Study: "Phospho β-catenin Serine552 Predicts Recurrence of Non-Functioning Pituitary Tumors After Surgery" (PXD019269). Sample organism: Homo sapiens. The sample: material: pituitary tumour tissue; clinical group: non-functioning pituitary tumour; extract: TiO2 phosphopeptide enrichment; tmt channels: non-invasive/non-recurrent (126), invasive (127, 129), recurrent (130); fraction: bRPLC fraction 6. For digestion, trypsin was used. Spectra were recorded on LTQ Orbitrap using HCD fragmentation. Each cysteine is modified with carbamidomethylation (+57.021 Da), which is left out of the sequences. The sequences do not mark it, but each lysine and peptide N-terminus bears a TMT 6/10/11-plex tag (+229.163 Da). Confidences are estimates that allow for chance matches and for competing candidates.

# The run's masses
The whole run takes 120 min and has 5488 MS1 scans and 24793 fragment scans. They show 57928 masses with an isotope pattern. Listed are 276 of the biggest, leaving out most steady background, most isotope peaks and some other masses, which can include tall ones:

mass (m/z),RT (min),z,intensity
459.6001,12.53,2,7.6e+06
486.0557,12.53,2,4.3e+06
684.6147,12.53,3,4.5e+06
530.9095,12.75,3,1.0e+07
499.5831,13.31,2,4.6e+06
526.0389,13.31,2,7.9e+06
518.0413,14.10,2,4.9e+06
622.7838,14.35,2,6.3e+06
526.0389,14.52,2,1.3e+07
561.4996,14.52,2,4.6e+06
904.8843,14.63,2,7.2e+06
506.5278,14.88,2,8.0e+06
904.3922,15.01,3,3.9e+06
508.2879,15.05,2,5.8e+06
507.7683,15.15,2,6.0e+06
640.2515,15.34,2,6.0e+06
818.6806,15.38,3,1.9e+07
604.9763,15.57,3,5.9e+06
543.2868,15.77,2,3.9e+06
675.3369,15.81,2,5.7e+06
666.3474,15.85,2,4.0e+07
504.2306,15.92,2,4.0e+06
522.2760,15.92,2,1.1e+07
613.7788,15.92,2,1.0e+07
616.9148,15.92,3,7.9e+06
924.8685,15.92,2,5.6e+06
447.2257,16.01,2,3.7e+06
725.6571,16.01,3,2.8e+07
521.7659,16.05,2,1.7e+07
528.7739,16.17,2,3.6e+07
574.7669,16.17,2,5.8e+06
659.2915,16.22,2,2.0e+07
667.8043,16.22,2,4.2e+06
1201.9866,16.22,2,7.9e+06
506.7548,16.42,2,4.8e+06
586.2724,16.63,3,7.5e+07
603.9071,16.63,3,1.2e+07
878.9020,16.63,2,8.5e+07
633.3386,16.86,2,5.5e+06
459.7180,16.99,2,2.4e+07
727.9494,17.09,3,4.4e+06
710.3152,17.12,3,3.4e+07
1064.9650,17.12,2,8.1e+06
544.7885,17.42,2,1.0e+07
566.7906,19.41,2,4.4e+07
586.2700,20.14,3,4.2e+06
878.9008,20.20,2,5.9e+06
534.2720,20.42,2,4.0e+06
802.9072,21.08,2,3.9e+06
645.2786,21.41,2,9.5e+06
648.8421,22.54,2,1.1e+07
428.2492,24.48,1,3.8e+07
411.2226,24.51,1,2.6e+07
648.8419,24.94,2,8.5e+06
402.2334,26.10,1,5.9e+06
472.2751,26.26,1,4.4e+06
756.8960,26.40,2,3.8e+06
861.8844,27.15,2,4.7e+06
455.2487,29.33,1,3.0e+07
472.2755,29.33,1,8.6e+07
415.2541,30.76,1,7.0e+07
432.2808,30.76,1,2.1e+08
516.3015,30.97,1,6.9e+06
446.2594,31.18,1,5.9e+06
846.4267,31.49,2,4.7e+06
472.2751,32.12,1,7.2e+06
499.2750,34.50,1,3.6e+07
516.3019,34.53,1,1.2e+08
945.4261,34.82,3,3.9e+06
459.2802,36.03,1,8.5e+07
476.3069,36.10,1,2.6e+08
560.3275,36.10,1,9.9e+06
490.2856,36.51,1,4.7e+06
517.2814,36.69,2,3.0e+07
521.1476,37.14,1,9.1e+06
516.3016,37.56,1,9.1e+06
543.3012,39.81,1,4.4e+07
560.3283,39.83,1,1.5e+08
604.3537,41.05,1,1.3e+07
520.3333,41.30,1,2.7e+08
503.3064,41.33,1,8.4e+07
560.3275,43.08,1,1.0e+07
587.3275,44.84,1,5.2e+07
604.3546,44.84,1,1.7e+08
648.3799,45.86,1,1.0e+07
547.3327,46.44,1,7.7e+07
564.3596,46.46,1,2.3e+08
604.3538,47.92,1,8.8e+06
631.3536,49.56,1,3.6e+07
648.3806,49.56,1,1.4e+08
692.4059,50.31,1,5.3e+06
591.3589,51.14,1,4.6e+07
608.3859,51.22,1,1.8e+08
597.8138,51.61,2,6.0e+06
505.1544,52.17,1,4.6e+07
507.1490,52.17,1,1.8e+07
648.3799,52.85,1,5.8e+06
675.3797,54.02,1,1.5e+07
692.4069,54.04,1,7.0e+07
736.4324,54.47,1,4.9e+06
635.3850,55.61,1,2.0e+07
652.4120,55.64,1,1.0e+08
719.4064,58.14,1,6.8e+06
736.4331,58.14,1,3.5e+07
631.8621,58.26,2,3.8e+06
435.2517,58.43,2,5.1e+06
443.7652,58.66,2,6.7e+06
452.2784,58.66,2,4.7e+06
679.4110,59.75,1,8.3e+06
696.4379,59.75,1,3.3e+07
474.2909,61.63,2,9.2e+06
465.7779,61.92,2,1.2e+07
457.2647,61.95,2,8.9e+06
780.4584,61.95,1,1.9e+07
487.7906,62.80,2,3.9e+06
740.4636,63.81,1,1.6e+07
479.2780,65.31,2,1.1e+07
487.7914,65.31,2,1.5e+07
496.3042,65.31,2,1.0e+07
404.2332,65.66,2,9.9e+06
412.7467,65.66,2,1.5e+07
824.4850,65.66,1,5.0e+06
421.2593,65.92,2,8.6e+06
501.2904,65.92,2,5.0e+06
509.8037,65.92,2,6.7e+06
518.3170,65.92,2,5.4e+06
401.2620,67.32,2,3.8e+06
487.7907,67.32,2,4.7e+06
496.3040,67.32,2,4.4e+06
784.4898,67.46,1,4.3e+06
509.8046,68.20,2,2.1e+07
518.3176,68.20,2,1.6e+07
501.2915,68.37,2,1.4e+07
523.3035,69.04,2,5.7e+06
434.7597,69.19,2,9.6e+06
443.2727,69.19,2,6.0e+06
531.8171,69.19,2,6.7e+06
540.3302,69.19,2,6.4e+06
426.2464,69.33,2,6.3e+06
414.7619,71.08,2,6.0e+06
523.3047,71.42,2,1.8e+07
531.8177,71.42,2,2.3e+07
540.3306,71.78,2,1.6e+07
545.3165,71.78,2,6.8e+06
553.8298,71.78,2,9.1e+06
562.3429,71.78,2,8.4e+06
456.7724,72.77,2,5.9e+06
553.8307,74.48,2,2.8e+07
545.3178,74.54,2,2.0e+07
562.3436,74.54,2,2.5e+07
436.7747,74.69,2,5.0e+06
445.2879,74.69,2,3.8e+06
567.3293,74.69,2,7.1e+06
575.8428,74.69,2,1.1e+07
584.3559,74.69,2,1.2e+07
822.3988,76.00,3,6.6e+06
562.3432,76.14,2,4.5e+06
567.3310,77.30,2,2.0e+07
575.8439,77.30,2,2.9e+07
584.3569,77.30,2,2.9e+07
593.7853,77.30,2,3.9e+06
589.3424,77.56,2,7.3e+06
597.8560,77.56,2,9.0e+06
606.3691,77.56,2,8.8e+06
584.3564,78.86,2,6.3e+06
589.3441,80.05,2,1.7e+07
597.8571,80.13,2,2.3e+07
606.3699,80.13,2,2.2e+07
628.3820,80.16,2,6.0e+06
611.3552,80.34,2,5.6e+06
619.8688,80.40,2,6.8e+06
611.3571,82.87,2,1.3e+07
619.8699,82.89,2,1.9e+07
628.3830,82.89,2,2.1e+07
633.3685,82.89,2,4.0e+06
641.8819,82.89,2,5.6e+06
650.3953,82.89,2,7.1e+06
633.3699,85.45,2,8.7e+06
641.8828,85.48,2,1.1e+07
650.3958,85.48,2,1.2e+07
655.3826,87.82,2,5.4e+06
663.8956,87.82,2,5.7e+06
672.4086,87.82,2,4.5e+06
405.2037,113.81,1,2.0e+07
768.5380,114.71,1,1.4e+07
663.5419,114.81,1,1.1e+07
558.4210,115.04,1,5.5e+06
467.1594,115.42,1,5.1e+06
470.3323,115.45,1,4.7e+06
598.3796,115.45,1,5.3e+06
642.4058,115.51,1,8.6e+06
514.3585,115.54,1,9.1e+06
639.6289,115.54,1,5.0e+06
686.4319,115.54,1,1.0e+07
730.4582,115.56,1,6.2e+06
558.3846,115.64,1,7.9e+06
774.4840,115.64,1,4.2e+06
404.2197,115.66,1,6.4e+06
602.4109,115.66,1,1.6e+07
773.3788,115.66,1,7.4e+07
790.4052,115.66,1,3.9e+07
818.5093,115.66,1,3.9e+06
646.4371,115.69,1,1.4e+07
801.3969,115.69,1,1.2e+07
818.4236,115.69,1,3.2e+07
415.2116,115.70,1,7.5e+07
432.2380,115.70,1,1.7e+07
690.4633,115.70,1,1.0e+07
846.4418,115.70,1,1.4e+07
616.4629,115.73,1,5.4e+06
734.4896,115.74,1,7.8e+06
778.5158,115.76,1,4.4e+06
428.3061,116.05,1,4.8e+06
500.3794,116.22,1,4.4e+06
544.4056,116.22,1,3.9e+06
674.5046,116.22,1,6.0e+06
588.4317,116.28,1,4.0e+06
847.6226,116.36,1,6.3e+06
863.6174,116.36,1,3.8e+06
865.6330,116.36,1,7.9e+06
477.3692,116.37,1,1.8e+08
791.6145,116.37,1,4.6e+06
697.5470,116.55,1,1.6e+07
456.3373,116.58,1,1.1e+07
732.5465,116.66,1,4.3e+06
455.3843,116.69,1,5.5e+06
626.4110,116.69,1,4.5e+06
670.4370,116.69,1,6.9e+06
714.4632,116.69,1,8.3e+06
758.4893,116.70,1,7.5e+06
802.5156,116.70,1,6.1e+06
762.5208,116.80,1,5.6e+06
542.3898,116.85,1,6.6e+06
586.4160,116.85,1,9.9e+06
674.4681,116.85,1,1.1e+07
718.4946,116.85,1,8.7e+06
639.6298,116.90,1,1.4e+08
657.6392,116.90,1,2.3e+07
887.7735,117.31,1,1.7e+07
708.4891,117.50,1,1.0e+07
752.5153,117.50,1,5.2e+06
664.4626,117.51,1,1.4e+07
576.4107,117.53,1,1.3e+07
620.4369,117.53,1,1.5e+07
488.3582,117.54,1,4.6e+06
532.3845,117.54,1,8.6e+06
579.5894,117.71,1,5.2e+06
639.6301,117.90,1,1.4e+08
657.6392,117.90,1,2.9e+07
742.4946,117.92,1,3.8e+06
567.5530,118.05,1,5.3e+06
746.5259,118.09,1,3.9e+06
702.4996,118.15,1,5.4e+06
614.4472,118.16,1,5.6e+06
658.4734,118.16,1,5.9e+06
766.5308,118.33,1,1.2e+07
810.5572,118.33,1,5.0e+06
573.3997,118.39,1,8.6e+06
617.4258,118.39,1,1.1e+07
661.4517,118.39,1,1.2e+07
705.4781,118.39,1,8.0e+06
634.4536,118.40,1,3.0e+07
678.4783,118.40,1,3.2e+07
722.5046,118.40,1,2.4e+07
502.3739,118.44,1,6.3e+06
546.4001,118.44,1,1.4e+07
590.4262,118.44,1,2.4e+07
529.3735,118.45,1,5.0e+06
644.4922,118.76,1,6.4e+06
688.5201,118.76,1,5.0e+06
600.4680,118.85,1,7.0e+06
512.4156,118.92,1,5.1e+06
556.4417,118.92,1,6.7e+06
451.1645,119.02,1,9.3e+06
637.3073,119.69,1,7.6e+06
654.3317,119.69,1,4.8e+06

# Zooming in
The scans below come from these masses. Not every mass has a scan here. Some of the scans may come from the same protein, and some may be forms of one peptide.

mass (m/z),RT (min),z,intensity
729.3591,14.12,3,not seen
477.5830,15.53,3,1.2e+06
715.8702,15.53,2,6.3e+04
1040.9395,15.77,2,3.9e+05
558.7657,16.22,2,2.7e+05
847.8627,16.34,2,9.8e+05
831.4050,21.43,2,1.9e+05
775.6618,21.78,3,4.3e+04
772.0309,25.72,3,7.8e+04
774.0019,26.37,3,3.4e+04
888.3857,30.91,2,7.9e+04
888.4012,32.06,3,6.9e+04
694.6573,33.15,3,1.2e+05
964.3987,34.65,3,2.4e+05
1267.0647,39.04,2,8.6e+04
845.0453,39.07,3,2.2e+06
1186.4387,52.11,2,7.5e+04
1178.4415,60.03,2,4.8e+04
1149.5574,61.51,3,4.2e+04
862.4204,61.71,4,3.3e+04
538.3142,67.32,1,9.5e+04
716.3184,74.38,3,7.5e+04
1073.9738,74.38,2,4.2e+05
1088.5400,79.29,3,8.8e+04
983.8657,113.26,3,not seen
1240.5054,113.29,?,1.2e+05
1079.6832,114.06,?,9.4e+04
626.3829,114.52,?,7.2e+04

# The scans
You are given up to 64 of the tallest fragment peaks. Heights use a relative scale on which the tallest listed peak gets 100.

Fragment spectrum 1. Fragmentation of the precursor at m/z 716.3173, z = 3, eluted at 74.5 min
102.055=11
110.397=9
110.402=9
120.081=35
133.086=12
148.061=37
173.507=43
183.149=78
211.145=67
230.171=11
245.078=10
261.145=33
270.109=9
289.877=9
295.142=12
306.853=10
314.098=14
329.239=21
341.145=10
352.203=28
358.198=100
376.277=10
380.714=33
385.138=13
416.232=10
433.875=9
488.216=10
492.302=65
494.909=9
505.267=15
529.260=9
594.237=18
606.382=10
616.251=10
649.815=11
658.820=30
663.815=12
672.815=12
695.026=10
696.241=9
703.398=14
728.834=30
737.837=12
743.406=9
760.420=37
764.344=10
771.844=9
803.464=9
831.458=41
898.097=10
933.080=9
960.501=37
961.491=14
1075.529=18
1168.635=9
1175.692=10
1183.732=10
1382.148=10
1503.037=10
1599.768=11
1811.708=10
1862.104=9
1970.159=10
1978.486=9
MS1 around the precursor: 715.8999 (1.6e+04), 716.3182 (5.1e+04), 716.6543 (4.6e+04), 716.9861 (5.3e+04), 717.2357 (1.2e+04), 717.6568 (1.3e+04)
Ion assignments:
* 358.198 = y3
* 492.302 = b2
* 831.458 = b6
* 148.061 = y1
* 760.420 = b5
* 960.501 = b7
* 120.081 = immonium F
* 261.145 = y2
* 329.239 = b1
* 1075.529 = b8
* 505.267 = y4
* 703.398 = b4
* 102.055 = immonium E
* 230.171 = tag ion
* 803.464 = a6
Candidate: VYPNGAEDES[Phospho]AEAFPLE (prob. 0.99)
Source protein: Pro-opiomelanocortin (POMC, P01189)

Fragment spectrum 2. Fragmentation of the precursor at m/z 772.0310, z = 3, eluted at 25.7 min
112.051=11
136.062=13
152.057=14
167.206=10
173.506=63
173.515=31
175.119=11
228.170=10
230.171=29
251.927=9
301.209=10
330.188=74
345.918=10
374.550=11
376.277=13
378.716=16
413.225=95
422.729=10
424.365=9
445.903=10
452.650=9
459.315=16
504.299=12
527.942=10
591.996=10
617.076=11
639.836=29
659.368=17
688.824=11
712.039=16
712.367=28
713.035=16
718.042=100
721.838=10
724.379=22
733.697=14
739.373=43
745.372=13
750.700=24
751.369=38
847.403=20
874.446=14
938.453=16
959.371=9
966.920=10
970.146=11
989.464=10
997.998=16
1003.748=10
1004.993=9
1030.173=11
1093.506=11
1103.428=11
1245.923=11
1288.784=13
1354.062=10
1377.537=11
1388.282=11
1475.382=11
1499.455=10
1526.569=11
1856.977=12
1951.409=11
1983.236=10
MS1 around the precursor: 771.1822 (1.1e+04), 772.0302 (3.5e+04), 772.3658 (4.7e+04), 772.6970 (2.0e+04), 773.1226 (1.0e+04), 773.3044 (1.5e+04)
Ion assignments:
* 413.225 = b6-H3PO4++
* 330.188 = b4++
* 739.373 = precursor-H3PO4+++
* 639.836 = b10-H3PO4++
* 230.171 = tag ion
* 750.700 = precursor-CH4SO+++
* 847.403 = b14-H3PO4++
* 659.368 = b4
* 459.315 = y2-CH4SO
* 938.453 = y6
* 378.716 = b5++
* 874.446 = y6-CH4SO
* 376.277 = y1
* 688.824 = b10++
* 301.209 = b1
Candidate: ASRDPS[Phospho]PIQDGNEDM[Oxidation]K (prob. 0.90)
Source protein: Calcium/calmodulin-dependent protein kinase type IV (CAMK4, Q16566)

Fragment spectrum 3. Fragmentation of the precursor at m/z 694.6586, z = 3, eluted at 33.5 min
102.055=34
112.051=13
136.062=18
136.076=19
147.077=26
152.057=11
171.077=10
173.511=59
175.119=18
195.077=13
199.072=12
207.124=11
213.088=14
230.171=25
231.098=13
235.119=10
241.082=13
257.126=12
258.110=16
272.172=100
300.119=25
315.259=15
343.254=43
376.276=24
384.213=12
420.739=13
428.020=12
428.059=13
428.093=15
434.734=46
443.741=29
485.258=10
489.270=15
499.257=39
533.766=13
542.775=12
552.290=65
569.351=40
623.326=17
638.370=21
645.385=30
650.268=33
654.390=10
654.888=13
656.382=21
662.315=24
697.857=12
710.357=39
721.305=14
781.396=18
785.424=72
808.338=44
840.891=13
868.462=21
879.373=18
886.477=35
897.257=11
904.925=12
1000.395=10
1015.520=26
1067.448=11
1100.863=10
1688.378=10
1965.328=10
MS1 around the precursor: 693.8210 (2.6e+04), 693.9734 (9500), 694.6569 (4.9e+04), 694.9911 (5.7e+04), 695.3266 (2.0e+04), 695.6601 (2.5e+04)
Ion assignments:
* 272.172 = y2
* 785.424 = b5
* 552.290 = y5-H3PO4
* 808.338 = y7
* 343.254 = b1
* 569.351 = b3
* 710.357 = y7-H3PO4
* 886.477 = b6
* 102.055 = immonium E
* 650.268 = y5
* 1015.520 = b7
* 230.171 = tag ion
* 868.462 = b6-H2O
* 656.382 = b4
* 638.370 = b4-H2O
* 879.373 = y8
* 781.396 = y8-H3PO4
* 175.119 = y1
* 623.326 = y6-H3PO4
* 315.259 = a1
* 721.305 = y6
* 213.088 = int. ET-H2O
* 231.098 = int. ET
* 1067.448 = y10
Candidate: IPESETESTASAPNS[Phospho]PR (prob. 0.99)
Source protein: Son of sevenless homolog 1 (SOS1, Q07889)

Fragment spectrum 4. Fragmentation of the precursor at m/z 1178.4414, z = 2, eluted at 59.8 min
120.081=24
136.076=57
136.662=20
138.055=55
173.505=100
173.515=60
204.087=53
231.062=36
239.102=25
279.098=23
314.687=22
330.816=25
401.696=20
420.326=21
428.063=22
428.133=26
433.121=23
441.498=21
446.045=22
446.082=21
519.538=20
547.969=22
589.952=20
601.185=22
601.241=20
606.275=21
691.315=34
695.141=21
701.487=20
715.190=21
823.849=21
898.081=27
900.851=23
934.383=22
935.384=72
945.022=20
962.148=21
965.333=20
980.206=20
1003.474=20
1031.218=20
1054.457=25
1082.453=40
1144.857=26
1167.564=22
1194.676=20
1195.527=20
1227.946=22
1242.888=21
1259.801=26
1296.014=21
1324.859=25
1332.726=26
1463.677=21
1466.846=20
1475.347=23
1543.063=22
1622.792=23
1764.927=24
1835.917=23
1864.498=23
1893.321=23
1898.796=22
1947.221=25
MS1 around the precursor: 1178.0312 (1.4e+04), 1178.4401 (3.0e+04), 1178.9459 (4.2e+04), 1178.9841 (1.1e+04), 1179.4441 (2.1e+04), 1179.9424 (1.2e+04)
Ion assignments:
* 935.384 = b7
* 136.076 = immonium Y
* 1082.453 = b8
* 691.315 = b5
* 1054.457 = a8
* 239.102 = y2
* 120.081 = immonium F
* 1195.527 = b9
Candidate: DSGSDEDFLMEDDDDSDYG (prob. 0.80)
Source protein: Nuclear ubiquitous casein and cyclin-dependent kinase substrate 1 (NUCKS1, Q9H1E3), if the peptide is right

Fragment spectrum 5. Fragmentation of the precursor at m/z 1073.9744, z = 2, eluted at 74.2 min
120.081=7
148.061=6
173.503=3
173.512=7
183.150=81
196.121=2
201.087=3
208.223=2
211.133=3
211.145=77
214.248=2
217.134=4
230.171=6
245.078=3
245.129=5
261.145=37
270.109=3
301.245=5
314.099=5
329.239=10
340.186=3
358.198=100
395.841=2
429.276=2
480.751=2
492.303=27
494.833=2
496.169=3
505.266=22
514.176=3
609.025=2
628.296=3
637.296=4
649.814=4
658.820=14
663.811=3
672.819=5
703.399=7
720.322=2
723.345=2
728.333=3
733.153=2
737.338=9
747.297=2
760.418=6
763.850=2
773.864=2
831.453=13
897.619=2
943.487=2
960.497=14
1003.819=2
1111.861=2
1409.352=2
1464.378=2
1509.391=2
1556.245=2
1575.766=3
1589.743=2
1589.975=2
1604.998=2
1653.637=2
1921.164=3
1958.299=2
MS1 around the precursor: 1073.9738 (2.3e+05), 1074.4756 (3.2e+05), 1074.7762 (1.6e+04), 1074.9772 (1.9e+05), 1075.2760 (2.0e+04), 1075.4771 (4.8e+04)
The same neutral mass as scan 1, in a different charge state and at about the same time. Recurring here: scan 1's b4, b5, b6, b7, y1, y2, y3 and y4.
Ion assignments:
* 358.198 = y3
* 183.150 = int. PL-CO
* 211.145 = int. PL
* 261.145 = y2
* 492.303 = b2
* 505.266 = y4
* 960.497 = b7
* 831.453 = b6
* 329.239 = b1
* 120.081 = immonium F
* 703.399 = b4
* 760.418 = b5
* 230.171 = tag ion
* 148.061 = y1
* 245.129 = int. FP
* 301.245 = a1
* 217.134 = int. FP-CO
* 340.186 = y3-H2O
* 201.087 = int. AE
* 245.078 = int. ED
Candidate: VYPNGAEDES[Phospho]AEAFPLE (prob. 0.99)
Source protein: Pro-opiomelanocortin (POMC, P01189)

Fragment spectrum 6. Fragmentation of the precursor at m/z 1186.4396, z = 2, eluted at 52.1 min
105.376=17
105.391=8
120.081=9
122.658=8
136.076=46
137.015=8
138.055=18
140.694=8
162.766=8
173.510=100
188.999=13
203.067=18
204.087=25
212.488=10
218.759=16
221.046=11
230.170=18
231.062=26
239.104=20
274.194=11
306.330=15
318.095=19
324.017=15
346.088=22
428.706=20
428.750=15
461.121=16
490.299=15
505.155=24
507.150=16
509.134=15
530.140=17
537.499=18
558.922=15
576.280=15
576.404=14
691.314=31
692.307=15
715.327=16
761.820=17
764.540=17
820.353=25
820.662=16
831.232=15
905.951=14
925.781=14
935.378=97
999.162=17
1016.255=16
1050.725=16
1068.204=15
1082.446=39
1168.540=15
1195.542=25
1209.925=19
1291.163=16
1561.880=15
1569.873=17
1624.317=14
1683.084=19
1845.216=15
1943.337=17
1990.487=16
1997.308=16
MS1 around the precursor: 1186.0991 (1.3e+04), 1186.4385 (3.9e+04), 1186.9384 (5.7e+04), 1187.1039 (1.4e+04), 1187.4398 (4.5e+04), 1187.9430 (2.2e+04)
Ion assignments:
* 935.378 = b7
* 136.076 = immonium Y
* 1082.446 = b8
* 691.314 = b5
* 820.353 = b6
* 1195.542 = b9
* 346.088 = int. DDD
* 239.104 = y2
* 318.095 = int. DDS
* 230.170 = tag ion
* 576.280 = b4
* 120.081 = immonium F
Candidate: DSGSDEDFLM[Oxidation]EDDDDSDYG (prob. 0.85)
Source protein: Nuclear ubiquitous casein and cyclin-dependent kinase substrate 1 (NUCKS1, Q9H1E3)

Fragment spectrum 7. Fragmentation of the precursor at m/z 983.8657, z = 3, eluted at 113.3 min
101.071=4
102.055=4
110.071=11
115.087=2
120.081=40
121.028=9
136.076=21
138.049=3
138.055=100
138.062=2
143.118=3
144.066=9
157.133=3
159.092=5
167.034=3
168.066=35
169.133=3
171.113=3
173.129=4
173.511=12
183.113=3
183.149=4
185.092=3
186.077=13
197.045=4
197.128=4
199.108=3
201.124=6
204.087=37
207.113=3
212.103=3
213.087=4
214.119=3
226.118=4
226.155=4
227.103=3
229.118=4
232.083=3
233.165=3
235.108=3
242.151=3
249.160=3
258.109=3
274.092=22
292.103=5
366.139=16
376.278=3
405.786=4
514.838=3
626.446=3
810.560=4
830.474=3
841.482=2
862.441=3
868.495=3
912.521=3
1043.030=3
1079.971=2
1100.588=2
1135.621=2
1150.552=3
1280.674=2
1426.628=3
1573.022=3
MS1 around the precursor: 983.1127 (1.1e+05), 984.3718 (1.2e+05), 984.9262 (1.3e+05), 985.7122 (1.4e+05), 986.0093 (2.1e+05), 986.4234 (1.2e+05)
Ion assignments:
* 120.081 = immonium F
* 102.055 = immonium E
* 101.071 = immonium Q
* 810.560 = b6
* 626.446 = b4
* 376.278 = y1
Candidate: LLGILAFFNM[Oxidation]QLLSSS[Phospho]VGIEDK (prob. 0.20); else LLGILAFFNM[Oxidation]QLLSS[Phospho]SVGIEDK (prob. 0.20); else LLGILAFFNM[Oxidation]QLLS[Phospho]SSVGIEDK (prob. 0.20)
Source protein: Serine/threonine-protein kinase ATR (ATR, Q13535), if the peptide is right

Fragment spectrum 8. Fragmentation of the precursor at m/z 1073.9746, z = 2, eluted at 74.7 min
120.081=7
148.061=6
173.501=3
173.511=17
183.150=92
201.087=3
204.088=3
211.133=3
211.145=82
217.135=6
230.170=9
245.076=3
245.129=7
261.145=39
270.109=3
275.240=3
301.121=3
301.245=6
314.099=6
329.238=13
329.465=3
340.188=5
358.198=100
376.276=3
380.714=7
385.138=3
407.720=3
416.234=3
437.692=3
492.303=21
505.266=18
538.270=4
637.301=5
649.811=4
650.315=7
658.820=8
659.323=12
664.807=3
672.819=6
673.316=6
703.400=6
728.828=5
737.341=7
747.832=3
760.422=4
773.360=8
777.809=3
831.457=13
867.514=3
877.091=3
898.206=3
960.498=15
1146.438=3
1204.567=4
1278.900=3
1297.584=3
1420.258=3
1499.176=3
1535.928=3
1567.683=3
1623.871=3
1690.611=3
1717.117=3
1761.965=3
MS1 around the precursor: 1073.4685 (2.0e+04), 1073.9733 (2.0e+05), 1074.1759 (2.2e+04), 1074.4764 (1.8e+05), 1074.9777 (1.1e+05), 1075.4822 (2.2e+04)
The same precursor as scan 5. The peaks in common include that scan's b4, b5, b6, b7, y1, y2, y3 and y4.
Ion assignments:
* 358.198 = y3
* 261.145 = y2
* 492.303 = b2
* 505.266 = y4
* 960.498 = b7
* 329.238 = b1
* 831.457 = b6
* 230.170 = tag ion
* 120.081 = immonium F
* 148.061 = y1
* 703.400 = b4
* 301.245 = a1
* 340.188 = y3-H2O
* 760.422 = b5
* 1204.567 = b9
Candidate: VYPNGAEDES[Phospho]AEAFPLE (prob. 0.99)
Source protein: Pro-opiomelanocortin (POMC, P01189)

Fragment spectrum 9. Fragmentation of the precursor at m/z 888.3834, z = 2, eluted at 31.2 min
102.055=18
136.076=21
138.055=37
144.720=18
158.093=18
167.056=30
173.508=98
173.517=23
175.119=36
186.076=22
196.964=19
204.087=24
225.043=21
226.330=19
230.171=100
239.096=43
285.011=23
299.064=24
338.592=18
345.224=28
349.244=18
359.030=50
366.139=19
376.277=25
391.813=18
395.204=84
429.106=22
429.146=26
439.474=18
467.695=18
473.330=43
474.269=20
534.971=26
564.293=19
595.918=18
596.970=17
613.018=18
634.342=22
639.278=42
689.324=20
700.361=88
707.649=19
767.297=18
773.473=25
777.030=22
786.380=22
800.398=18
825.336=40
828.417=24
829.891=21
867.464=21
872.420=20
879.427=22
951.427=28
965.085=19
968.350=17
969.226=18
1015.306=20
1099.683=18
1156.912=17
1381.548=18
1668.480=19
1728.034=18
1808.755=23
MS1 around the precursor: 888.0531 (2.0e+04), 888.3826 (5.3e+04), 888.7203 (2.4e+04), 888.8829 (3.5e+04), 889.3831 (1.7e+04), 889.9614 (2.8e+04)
Ion assignments:
* 230.171 = tag ion
* 395.204 = y3
* 639.278 = y5
* 825.336 = y7
* 175.119 = y1
* 951.427 = b6
* 634.342 = b3
* 136.076 = immonium Y
* 1381.548 = b10
* 102.055 = immonium E
* 349.244 = a1
* 158.093 = y1-NH3
Candidate: FQESDDADEDYGR (prob. 0.40)
Source protein: Nuclear ubiquitous casein and cyclin-dependent kinase substrate 1 (NUCKS1, Q9H1E3), if the peptide is right

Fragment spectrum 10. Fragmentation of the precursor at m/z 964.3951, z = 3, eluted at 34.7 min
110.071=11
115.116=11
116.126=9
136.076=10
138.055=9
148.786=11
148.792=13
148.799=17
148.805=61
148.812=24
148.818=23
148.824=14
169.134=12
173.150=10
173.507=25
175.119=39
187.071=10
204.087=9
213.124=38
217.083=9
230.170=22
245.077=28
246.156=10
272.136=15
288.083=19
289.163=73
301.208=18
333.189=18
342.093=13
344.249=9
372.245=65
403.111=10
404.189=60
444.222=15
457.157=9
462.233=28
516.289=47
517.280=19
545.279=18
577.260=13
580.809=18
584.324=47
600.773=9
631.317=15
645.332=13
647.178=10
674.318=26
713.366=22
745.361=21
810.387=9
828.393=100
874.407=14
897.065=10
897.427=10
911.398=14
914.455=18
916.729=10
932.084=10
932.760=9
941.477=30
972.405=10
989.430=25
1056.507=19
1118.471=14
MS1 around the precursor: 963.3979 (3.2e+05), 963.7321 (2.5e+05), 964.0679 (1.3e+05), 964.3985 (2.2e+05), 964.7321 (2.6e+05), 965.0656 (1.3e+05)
Ion assignments:
* 828.393 = b6
* 289.163 = y2
* 372.245 = b2
* 404.189 = y3
* 584.324 = b4
* 175.119 = y1
* 941.477 = b7
* 245.077 = int. DE
* 989.430 = y8
* 230.170 = tag ion
* 713.366 = b5
* 745.361 = y6
* 1056.507 = b8
* 288.083 = int. DGD
* 301.208 = b1
* 631.317 = y5
* 272.136 = y2-NH3
* 874.407 = y7
* 1118.471 = y9
* 187.071 = int. DA
* 403.111 = int. DGDD
* 972.405 = y8-NH3
* 810.387 = b6-H2O
* 217.083 = int. DE-CO
* 457.157 = int. PDED
* 344.249 = a2
Candidate: AAPDEDLDGDDEDDAEDENNIDNR (prob. 0.99)
Source protein: EKC/KEOPS complex subunit GON7 (GON7, Q9BXV9)

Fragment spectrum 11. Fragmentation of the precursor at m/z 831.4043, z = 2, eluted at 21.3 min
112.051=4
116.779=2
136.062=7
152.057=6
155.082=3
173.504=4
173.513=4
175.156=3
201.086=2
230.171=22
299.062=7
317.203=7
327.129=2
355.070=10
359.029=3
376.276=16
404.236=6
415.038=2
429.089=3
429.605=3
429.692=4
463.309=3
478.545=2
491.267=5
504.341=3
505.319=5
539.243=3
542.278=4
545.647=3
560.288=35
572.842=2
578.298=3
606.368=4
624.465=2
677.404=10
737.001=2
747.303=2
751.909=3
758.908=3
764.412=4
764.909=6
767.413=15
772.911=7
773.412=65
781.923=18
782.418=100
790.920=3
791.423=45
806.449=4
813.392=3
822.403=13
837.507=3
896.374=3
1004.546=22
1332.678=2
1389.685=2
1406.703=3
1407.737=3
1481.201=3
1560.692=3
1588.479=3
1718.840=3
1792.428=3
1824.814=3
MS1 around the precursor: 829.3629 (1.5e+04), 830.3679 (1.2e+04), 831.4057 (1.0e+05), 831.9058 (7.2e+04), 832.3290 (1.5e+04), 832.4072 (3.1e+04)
Ion assignments:
* 782.418 = precursor-H3PO4++
* 560.288 = b4-H3PO4
* 1004.546 = y7
* 230.171 = tag ion
* 376.276 = y1
* 822.403 = precursor-H2O++
* 677.404 = y4
* 317.203 = b1
* 404.236 = b2
* 505.319 = y2
* 491.267 = b3
* 806.449 = y5
* 606.368 = y3
* 201.086 = int. EA
Candidate: SSSS[Phospho]PTEATEK (prob. 0.98)
Source protein: C-type mannose receptor 2 (MRC2, Q9UBG0)

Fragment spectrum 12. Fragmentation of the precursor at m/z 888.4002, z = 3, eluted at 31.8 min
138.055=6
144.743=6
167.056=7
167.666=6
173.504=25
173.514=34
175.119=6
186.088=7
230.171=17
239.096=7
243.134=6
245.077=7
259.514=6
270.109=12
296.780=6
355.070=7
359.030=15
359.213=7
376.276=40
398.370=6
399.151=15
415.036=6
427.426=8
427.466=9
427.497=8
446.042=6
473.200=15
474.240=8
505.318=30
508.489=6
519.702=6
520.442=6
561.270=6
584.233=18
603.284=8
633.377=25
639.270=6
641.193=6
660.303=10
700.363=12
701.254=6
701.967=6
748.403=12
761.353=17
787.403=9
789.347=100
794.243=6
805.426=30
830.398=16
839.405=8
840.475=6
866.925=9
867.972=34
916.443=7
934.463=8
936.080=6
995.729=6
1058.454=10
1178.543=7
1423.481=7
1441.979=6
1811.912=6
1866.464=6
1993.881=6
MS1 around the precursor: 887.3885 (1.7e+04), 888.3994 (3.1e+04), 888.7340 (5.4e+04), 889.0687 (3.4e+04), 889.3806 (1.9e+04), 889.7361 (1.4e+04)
Ion assignments:
* 789.347 = b5
* 376.276 = y1
* 505.318 = y2
* 805.426 = y5
* 633.377 = y3
* 584.233 = int. PGDEGQ
* 761.353 = a5
* 230.171 = tag ion
* 399.151 = int. EPGD
* 270.109 = int. PGD
* 748.403 = y4
* 1058.454 = b8
* 660.303 = b4
* 603.284 = b3
* 474.240 = b2
* 934.463 = y6
* 359.213 = b1
* 1178.543 = y8
* 186.088 = int. GQ
* 245.077 = int. DE
* 243.134 = int. LE
Candidate: EDEGEPGDEGQLEDEGN[Deamidated]QEK (prob. 0.98)
Source protein: Transcription elongation factor A protein-like 5 (TCEAL5, Q5H9L2)

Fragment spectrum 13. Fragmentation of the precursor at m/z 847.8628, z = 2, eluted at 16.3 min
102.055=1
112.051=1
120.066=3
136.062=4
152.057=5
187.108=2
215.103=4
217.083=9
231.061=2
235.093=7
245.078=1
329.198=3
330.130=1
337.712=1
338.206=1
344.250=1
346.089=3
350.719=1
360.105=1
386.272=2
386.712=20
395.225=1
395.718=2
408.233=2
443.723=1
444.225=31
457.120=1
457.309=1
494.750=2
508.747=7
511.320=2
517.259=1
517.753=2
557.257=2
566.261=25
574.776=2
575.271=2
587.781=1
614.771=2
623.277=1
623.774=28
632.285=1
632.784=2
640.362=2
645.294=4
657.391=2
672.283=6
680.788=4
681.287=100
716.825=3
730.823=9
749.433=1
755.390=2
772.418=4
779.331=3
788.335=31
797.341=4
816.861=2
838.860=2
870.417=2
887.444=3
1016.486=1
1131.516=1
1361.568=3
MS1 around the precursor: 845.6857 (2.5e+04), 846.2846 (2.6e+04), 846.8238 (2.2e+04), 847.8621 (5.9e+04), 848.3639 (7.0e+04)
Ion assignments:
* 681.287 = b10++
* 444.225 = b6++
* 788.335 = b12++
* 623.774 = b9++
* 566.261 = b8++
* 730.823 = b11++
* 217.083 = y2-H2O
* 508.747 = b7++
* 235.093 = y2
* 672.283 = b10-H2O++
* 772.418 = b5
* 215.103 = int. DV
* 887.444 = b6
* 1361.568 = b10
* 120.066 = y1
* 346.089 = int. DDD
* 779.331 = b12-H2O++
* 511.320 = b3-NH3
* 386.272 = b1
* 870.417 = b6-NH3
* 838.860 = precursor-H2O++
* 640.362 = b4-NH3
* 187.108 = int. DV-CO
* 231.061 = int. DD
* 557.257 = b8-H2O++
* 755.390 = b5-NH3
* 614.771 = b9-H2O++
* 657.391 = b4
* 1016.486 = b7
* 1131.516 = b8
* 245.078 = int. ED
* 330.130 = int. DDV
* 102.055 = y1-H2O
* 457.309 = b2
* 360.105 = int. EDD
Candidate: RAAEDDEDDDVDT (prob. 0.99)
Source protein: Prothymosin alpha (PTMA, P06454)

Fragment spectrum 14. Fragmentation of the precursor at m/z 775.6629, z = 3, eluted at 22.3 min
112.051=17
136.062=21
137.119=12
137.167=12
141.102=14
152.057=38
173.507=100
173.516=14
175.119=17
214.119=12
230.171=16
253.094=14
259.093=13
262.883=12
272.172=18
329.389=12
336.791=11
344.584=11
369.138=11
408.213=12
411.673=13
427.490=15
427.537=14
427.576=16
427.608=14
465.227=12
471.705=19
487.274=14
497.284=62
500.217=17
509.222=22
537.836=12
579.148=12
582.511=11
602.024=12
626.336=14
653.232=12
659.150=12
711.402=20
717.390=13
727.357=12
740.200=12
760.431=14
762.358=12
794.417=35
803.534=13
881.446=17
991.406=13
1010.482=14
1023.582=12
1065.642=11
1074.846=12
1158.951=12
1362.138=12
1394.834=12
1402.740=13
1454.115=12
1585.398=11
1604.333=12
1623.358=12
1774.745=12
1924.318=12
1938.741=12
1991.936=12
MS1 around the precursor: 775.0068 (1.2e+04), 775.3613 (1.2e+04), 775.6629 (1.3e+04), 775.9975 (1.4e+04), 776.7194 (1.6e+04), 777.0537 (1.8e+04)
Ion assignments:
* 497.284 = y5
* 794.417 = y8
* 272.172 = y2
* 881.446 = y9
* 175.119 = y1
* 230.171 = tag ion
* 1010.482 = y10
* 487.274 = b3
Candidate: AADS[Phospho]SDSDGAEESPAEPGAPR (prob. 0.35); else AADSS[Phospho]DSDGAEESPAEPGAPR (prob. 0.30); else AADSSDS[Phospho]DGAEESPAEPGAPR (prob. 0.25)
Source protein: Intron Large complex component GCFC2 (GCFC2, P16383)

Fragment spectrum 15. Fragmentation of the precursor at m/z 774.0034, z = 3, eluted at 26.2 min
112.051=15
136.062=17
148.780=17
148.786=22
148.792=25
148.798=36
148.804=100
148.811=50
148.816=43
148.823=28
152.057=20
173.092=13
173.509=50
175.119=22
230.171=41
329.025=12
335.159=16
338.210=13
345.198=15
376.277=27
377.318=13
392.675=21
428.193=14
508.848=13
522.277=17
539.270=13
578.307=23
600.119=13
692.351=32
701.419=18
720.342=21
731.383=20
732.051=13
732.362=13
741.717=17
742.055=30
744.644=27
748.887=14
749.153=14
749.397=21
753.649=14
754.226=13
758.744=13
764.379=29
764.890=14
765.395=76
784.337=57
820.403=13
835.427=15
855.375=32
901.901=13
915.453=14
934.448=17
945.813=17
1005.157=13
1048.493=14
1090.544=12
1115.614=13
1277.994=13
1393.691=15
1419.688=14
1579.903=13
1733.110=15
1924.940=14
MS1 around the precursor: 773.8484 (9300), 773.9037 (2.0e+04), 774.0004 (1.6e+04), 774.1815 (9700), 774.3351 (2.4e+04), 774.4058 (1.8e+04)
Ion assignments:
* 784.337 = b4
* 230.171 = tag ion
* 692.351 = y5
* 855.375 = b5
* 578.307 = y4
* 175.119 = y1
* 720.342 = b4-CH4SO
* 934.448 = y7
* 522.277 = b2
* 1048.493 = y8
* 820.403 = y6
Candidate: EYM[Oxidation]DACGEANNQNFQQR (prob. 0.99)
Source protein: Zinc finger CCHC domain-containing protein 8 (ZCCHC8, Q6NZY4)

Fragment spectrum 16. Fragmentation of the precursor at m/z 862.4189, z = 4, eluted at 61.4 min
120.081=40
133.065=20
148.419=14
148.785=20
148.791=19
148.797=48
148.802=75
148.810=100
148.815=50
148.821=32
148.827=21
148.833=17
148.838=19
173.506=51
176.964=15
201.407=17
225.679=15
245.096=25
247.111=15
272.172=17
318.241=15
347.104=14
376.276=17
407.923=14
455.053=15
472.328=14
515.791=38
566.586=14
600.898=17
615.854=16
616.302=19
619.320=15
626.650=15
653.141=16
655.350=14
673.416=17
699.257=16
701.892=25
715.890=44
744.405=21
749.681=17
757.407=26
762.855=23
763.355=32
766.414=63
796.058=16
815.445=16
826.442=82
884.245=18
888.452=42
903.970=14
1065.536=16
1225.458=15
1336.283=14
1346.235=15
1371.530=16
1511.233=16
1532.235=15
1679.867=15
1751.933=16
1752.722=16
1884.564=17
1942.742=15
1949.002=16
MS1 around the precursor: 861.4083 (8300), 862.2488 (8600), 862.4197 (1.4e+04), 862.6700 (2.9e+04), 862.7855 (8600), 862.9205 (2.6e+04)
Ion assignments:
* 826.442 = y7
* 766.414 = b10++
* 715.890 = b9++
* 888.452 = b12++
* 120.081 = immonium F
* 515.791 = b5++
* 763.355 = y14++ isotope
* 757.407 = b10-H2O++
* 762.855 = y14++
* 616.302 = y5
* 272.172 = y2
* 615.854 = b7++
* 1065.536 = y9-H2O
Candidate: ACKPDLSAETPM[Oxidation]FPGN[Deamidated]GDEQPLTENPR (prob. 0.80)
Source protein: Pro-opiomelanocortin (POMC, P01189), if the peptide is right

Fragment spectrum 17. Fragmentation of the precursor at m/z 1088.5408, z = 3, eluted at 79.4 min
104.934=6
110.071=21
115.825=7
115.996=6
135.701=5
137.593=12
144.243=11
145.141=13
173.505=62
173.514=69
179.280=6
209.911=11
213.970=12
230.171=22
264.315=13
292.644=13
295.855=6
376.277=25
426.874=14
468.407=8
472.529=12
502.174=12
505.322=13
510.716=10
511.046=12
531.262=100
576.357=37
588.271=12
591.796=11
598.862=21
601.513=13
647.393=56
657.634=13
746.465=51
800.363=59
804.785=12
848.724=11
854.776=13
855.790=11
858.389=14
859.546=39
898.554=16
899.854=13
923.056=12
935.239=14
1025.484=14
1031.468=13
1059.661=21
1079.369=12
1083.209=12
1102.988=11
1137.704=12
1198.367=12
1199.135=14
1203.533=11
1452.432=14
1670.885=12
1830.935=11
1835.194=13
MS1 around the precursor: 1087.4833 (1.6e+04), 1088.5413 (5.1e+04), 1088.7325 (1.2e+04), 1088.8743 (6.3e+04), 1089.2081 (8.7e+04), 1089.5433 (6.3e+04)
Ion assignments:
* 531.262 = b3
* 800.363 = b6
* 647.393 = y4
* 746.465 = y5
* 859.546 = y6
* 576.357 = y3
* 376.277 = y1
* 230.171 = tag ion
* 110.071 = immonium H
* 598.862 = y9++
* 1059.661 = y8
* 1025.484 = b9
* 505.322 = y2
* 1102.988 = b21++
Candidate: EGDGPDGPADDGAGAQADLEHSLLVAAEK (prob. 0.90)
Source protein: Pro-opiomelanocortin (POMC, P01189)

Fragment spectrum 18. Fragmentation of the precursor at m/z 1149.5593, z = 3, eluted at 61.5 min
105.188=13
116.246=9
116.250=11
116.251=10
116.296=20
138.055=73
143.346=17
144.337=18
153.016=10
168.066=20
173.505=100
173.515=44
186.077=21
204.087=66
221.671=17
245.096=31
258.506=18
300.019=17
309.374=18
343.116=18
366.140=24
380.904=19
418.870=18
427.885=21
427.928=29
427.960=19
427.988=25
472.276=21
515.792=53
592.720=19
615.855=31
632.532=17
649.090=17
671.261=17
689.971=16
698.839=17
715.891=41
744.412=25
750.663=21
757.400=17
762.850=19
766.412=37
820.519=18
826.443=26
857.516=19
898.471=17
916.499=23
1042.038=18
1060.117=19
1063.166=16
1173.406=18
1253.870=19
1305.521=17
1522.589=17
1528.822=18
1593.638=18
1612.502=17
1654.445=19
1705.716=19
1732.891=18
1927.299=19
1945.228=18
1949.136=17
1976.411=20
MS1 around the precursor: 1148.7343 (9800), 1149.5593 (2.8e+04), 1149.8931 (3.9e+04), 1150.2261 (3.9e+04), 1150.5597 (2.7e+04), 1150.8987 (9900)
Ion assignments:
* 515.792 = b5++
* 715.891 = b9++
* 766.412 = b10++
* 615.855 = b7++
* 826.443 = y7
* 762.850 = y14++
Candidate: ACKPDLSAETPM[Oxidation]FPGN[Deamidated]GDEQPLTENPR (prob. 0.45); else ACKPDLSAETPM[Oxidation]FPGNGDEQ[Deamidated]PLTENPR (prob. 0.05)
Source protein: Pro-opiomelanocortin (POMC, P01189), if the peptide is right

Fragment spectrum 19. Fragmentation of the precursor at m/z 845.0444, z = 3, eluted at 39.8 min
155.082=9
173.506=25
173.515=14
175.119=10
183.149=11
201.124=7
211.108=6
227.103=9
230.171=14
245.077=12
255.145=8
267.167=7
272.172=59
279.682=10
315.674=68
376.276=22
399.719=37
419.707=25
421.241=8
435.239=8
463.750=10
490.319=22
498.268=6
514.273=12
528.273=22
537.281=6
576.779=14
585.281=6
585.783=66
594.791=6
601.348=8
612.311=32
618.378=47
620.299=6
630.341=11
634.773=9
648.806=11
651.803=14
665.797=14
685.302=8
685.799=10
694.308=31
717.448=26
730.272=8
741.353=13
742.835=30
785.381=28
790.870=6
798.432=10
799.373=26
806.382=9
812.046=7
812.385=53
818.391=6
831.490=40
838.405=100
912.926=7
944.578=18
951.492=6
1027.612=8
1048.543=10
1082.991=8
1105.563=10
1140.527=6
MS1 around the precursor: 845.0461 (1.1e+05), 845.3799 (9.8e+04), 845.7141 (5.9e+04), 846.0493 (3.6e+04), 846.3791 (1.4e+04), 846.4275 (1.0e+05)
Ion assignments:
* 838.405 = y8
* 315.674 = b3++
* 585.783 = b9-H3PO4++
* 272.172 = y2
* 812.385 = precursor-H3PO4+++
* 399.719 = b5-H3PO4++
* 612.311 = y6
* 694.308 = b11-H3PO4++
* 742.835 = b12-H3PO4++
* 799.373 = b13-H3PO4++
* 419.707 = y8++
* 528.273 = b8-H3PO4++
* 665.797 = b10-H3PO4++
* 230.171 = tag ion
* 741.353 = y7
* 245.077 = int. ED
* 630.341 = b3
* 798.432 = b5-H3PO4
* 1048.543 = y10
* 175.119 = y1
* 463.750 = b7-H3PO4++
* 1105.563 = y11
* 227.103 = int. PE
* 634.773 = b9++
* 155.082 = int. GP
* 435.239 = b6-H3PO4++
* 255.145 = y2-NH3
* 537.281 = y5-H2O
* 951.492 = y9
* 498.268 = y4
Candidate: REDVS[Phospho]AGEDCGPLPEGGPEPR (prob. 0.99)
Source protein: Pro-opiomelanocortin (POMC, P01189)

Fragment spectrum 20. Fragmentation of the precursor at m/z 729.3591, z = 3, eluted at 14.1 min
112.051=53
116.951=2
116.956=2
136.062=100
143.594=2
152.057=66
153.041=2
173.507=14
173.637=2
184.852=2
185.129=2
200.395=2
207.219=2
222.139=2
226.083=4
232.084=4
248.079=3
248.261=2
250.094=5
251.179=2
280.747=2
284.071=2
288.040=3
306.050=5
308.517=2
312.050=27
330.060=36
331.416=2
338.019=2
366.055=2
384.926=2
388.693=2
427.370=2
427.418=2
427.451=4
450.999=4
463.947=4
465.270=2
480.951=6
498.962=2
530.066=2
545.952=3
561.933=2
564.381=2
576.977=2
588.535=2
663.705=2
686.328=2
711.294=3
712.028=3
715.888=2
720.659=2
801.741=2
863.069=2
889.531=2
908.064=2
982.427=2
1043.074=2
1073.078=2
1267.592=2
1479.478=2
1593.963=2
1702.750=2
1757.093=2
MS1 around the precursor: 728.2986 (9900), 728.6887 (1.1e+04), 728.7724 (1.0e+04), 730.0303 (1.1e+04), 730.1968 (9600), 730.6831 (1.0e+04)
Ion assignments: none
Candidate: no reliable match

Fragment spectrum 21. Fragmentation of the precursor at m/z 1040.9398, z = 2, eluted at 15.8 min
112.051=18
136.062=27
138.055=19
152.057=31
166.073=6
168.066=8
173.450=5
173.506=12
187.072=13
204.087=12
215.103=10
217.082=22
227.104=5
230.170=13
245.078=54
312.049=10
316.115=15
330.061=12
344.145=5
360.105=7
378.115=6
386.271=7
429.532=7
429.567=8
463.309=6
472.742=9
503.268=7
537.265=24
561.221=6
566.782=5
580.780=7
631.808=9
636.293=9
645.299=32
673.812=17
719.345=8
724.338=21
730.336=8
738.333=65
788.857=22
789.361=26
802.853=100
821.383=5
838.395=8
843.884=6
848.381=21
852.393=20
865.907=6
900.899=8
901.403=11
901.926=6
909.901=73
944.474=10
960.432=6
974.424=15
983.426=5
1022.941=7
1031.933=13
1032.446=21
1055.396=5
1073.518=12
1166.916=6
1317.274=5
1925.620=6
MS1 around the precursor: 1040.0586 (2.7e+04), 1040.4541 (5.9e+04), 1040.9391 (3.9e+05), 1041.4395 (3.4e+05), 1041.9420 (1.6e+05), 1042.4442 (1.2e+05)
Ion assignments:
* 802.853 = b15++
* 909.901 = b17++
* 738.333 = b14++
* 245.078 = y2-H2O
* 645.299 = b12++
* 537.265 = b10++
* 217.082 = int. ES
* 852.393 = b16++
* 673.812 = b13++
* 316.115 = int. GEE
* 974.424 = b18++
* 1031.933 = precursor-H2O++
* 230.170 = tag ion
* 187.072 = int. GE
* 1073.518 = b10
* 901.403 = b17-H2O++ isotope
* 215.103 = int. VD
* 944.474 = b9
* 472.742 = b9++
* 636.293 = b12-H2O++
* 900.899 = b17-H2O++
* 386.271 = b1
* 580.780 = b11++
* 360.105 = y3-H2O
* 378.115 = y3
* 344.145 = int. EVD
Candidate: RGGGSGGGEESEGEEVDED (prob. 0.99)
Source protein: Transcriptional regulator protein Pur-beta (PURB, Q96QR8)

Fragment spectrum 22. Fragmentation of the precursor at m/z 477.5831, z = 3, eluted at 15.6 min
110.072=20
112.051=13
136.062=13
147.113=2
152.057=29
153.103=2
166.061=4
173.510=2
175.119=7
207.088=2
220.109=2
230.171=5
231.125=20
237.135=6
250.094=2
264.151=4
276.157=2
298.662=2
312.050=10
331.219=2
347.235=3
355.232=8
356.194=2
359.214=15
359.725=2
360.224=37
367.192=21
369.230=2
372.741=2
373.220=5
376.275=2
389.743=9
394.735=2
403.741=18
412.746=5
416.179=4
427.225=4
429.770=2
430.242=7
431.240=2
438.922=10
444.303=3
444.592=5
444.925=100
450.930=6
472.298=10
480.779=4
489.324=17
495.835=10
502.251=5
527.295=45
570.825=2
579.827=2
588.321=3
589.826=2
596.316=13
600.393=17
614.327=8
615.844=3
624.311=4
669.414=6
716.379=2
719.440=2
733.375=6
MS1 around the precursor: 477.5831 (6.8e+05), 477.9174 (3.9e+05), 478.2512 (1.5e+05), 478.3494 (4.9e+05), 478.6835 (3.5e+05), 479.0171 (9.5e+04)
Ion assignments:
* 527.295 = y5
* 359.214 = b1
* 596.316 = y6-H2O
* 614.327 = y6
* 430.242 = y4
* 175.119 = y1
* 230.171 = tag ion
* 373.220 = y3
* 264.151 = y5++
* 298.662 = y6-H2O++
* 356.194 = y3-NH3
* 331.219 = a1
Candidate: EEESISPGTPR (prob. 0.98)
Source protein: Alpha-protein kinase 2 (ALPK2, Q86TB3)

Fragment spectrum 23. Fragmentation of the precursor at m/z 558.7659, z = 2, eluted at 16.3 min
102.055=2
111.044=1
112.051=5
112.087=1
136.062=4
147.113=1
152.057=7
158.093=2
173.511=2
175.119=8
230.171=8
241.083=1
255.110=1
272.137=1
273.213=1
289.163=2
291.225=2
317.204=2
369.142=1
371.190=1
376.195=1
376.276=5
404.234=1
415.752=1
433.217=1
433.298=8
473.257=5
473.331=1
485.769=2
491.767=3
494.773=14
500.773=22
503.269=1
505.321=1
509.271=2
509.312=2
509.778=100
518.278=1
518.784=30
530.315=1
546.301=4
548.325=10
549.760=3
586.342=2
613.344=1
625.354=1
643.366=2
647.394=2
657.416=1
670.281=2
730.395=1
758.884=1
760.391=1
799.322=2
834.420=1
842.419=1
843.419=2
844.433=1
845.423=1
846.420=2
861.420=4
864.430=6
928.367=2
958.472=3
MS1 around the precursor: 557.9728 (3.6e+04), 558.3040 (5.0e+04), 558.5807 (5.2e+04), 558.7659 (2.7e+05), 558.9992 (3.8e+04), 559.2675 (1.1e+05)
Ion assignments:
* 509.778 = precursor-H3PO4++
* 230.171 = tag ion
* 175.119 = y1
* 473.257 = b3-H3PO4
* 546.301 = y5
* 549.760 = precursor-H2O++
* 317.204 = b1
* 158.093 = y1-NH3
* 643.366 = b5-H3PO4
* 289.163 = y2
* 586.342 = b4-H3PO4
* 112.087 = immonium R-NH3
* 844.433 = b7-H3PO4
* 730.395 = b6-H3PO4
* 376.195 = y3
* 433.217 = y4
* 404.234 = b2
* 272.137 = y2-NH3
Candidate: SSS[Phospho]LGSNR (prob. 0.95)
Source protein: Zinc finger CCCH domain-containing protein 13 (ZC3H13, Q5T200)

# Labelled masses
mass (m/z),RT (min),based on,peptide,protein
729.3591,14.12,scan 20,unknown,-
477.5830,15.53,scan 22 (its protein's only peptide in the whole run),EEESISPGTPR,ALPK2 (rests on one peptide)
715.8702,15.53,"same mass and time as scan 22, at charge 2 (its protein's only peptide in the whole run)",EEESISPGTPR,ALPK2 (rests on one peptide)
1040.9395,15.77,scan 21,RGGGSGGGEESEGEEVDED,PURB
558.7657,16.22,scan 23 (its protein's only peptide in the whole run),SSS[Phospho]LGSNR,ZC3H13 (rests on one peptide)
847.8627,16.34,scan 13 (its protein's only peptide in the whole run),RAAEDDEDDDVDT,PTMA (rests on one peptide)
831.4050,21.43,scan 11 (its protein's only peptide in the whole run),SSSS[Phospho]PTEATEK,MRC2 (rests on one peptide)
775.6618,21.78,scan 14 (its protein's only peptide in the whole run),AADS[Phospho]SDSDGAEESPAEPGAPR (site uncertain),GCFC2 (rests on one peptide)
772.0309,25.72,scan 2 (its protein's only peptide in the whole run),ASRDPS[Phospho]PIQDGNEDM[Oxidation]K,CAMK4 (rests on one peptide)
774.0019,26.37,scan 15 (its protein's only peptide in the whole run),EYM[Oxidation]DACGEANNQNFQQR,ZCCHC8 (rests on one peptide)
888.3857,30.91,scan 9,FQESDDADEDYGR (only a guess),"NUCKS1, if the peptide is right"
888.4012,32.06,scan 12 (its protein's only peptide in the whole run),EDEGEPGDEGQLEDEGN[Deamidated]QEK,TCEAL5 (rests on one peptide)
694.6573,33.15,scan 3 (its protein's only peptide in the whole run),IPESETESTASAPNS[Phospho]PR,SOS1 (rests on one peptide)
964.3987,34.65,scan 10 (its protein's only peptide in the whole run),AAPDEDLDGDDEDDAEDENNIDNR,GON7 (rests on one peptide)
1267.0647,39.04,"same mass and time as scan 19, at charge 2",REDVS[Phospho]AGEDCGPLPEGGPEPR,POMC
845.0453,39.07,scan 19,REDVS[Phospho]AGEDCGPLPEGGPEPR,POMC
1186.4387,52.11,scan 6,DSGSDEDFLM[Oxidation]EDDDDSDYG,NUCKS1
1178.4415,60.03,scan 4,DSGSDEDFLMEDDDDSDYG (uncertain),"NUCKS1, if the peptide is right"
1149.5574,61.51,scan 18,ACKPDLSAETPM[Oxidation]FPGN[Deamidated]GDEQPLTENPR (only a guess),"POMC, if the peptide is right"
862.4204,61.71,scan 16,ACKPDLSAETPM[Oxidation]FPGN[Deamidated]GDEQPLTENPR (uncertain),"POMC, if the peptide is right"
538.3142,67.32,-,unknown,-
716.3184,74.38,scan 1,VYPNGAEDES[Phospho]AEAFPLE,POMC
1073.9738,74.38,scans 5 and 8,VYPNGAEDES[Phospho]AEAFPLE,POMC
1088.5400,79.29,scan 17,EGDGPDGPADDGAGAQADLEHSLLVAAEK,POMC
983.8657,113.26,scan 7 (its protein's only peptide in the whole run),LLGILAFFNM[Oxidation]QLLSSS[Phospho]VGIEDK (only a guess),"ATR, if the peptide is right (rests on one peptide)"
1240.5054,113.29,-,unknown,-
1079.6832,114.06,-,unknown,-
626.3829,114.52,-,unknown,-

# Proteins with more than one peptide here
- Scans 1, 5, 8, 17 and 19: 3 peptides of Pro-opiomelanocortin (POMC, P01189). These scans cover residues 104-124, 159-175 and 187-215 of its 267 residues. Scans 16 and 18 may belong here too.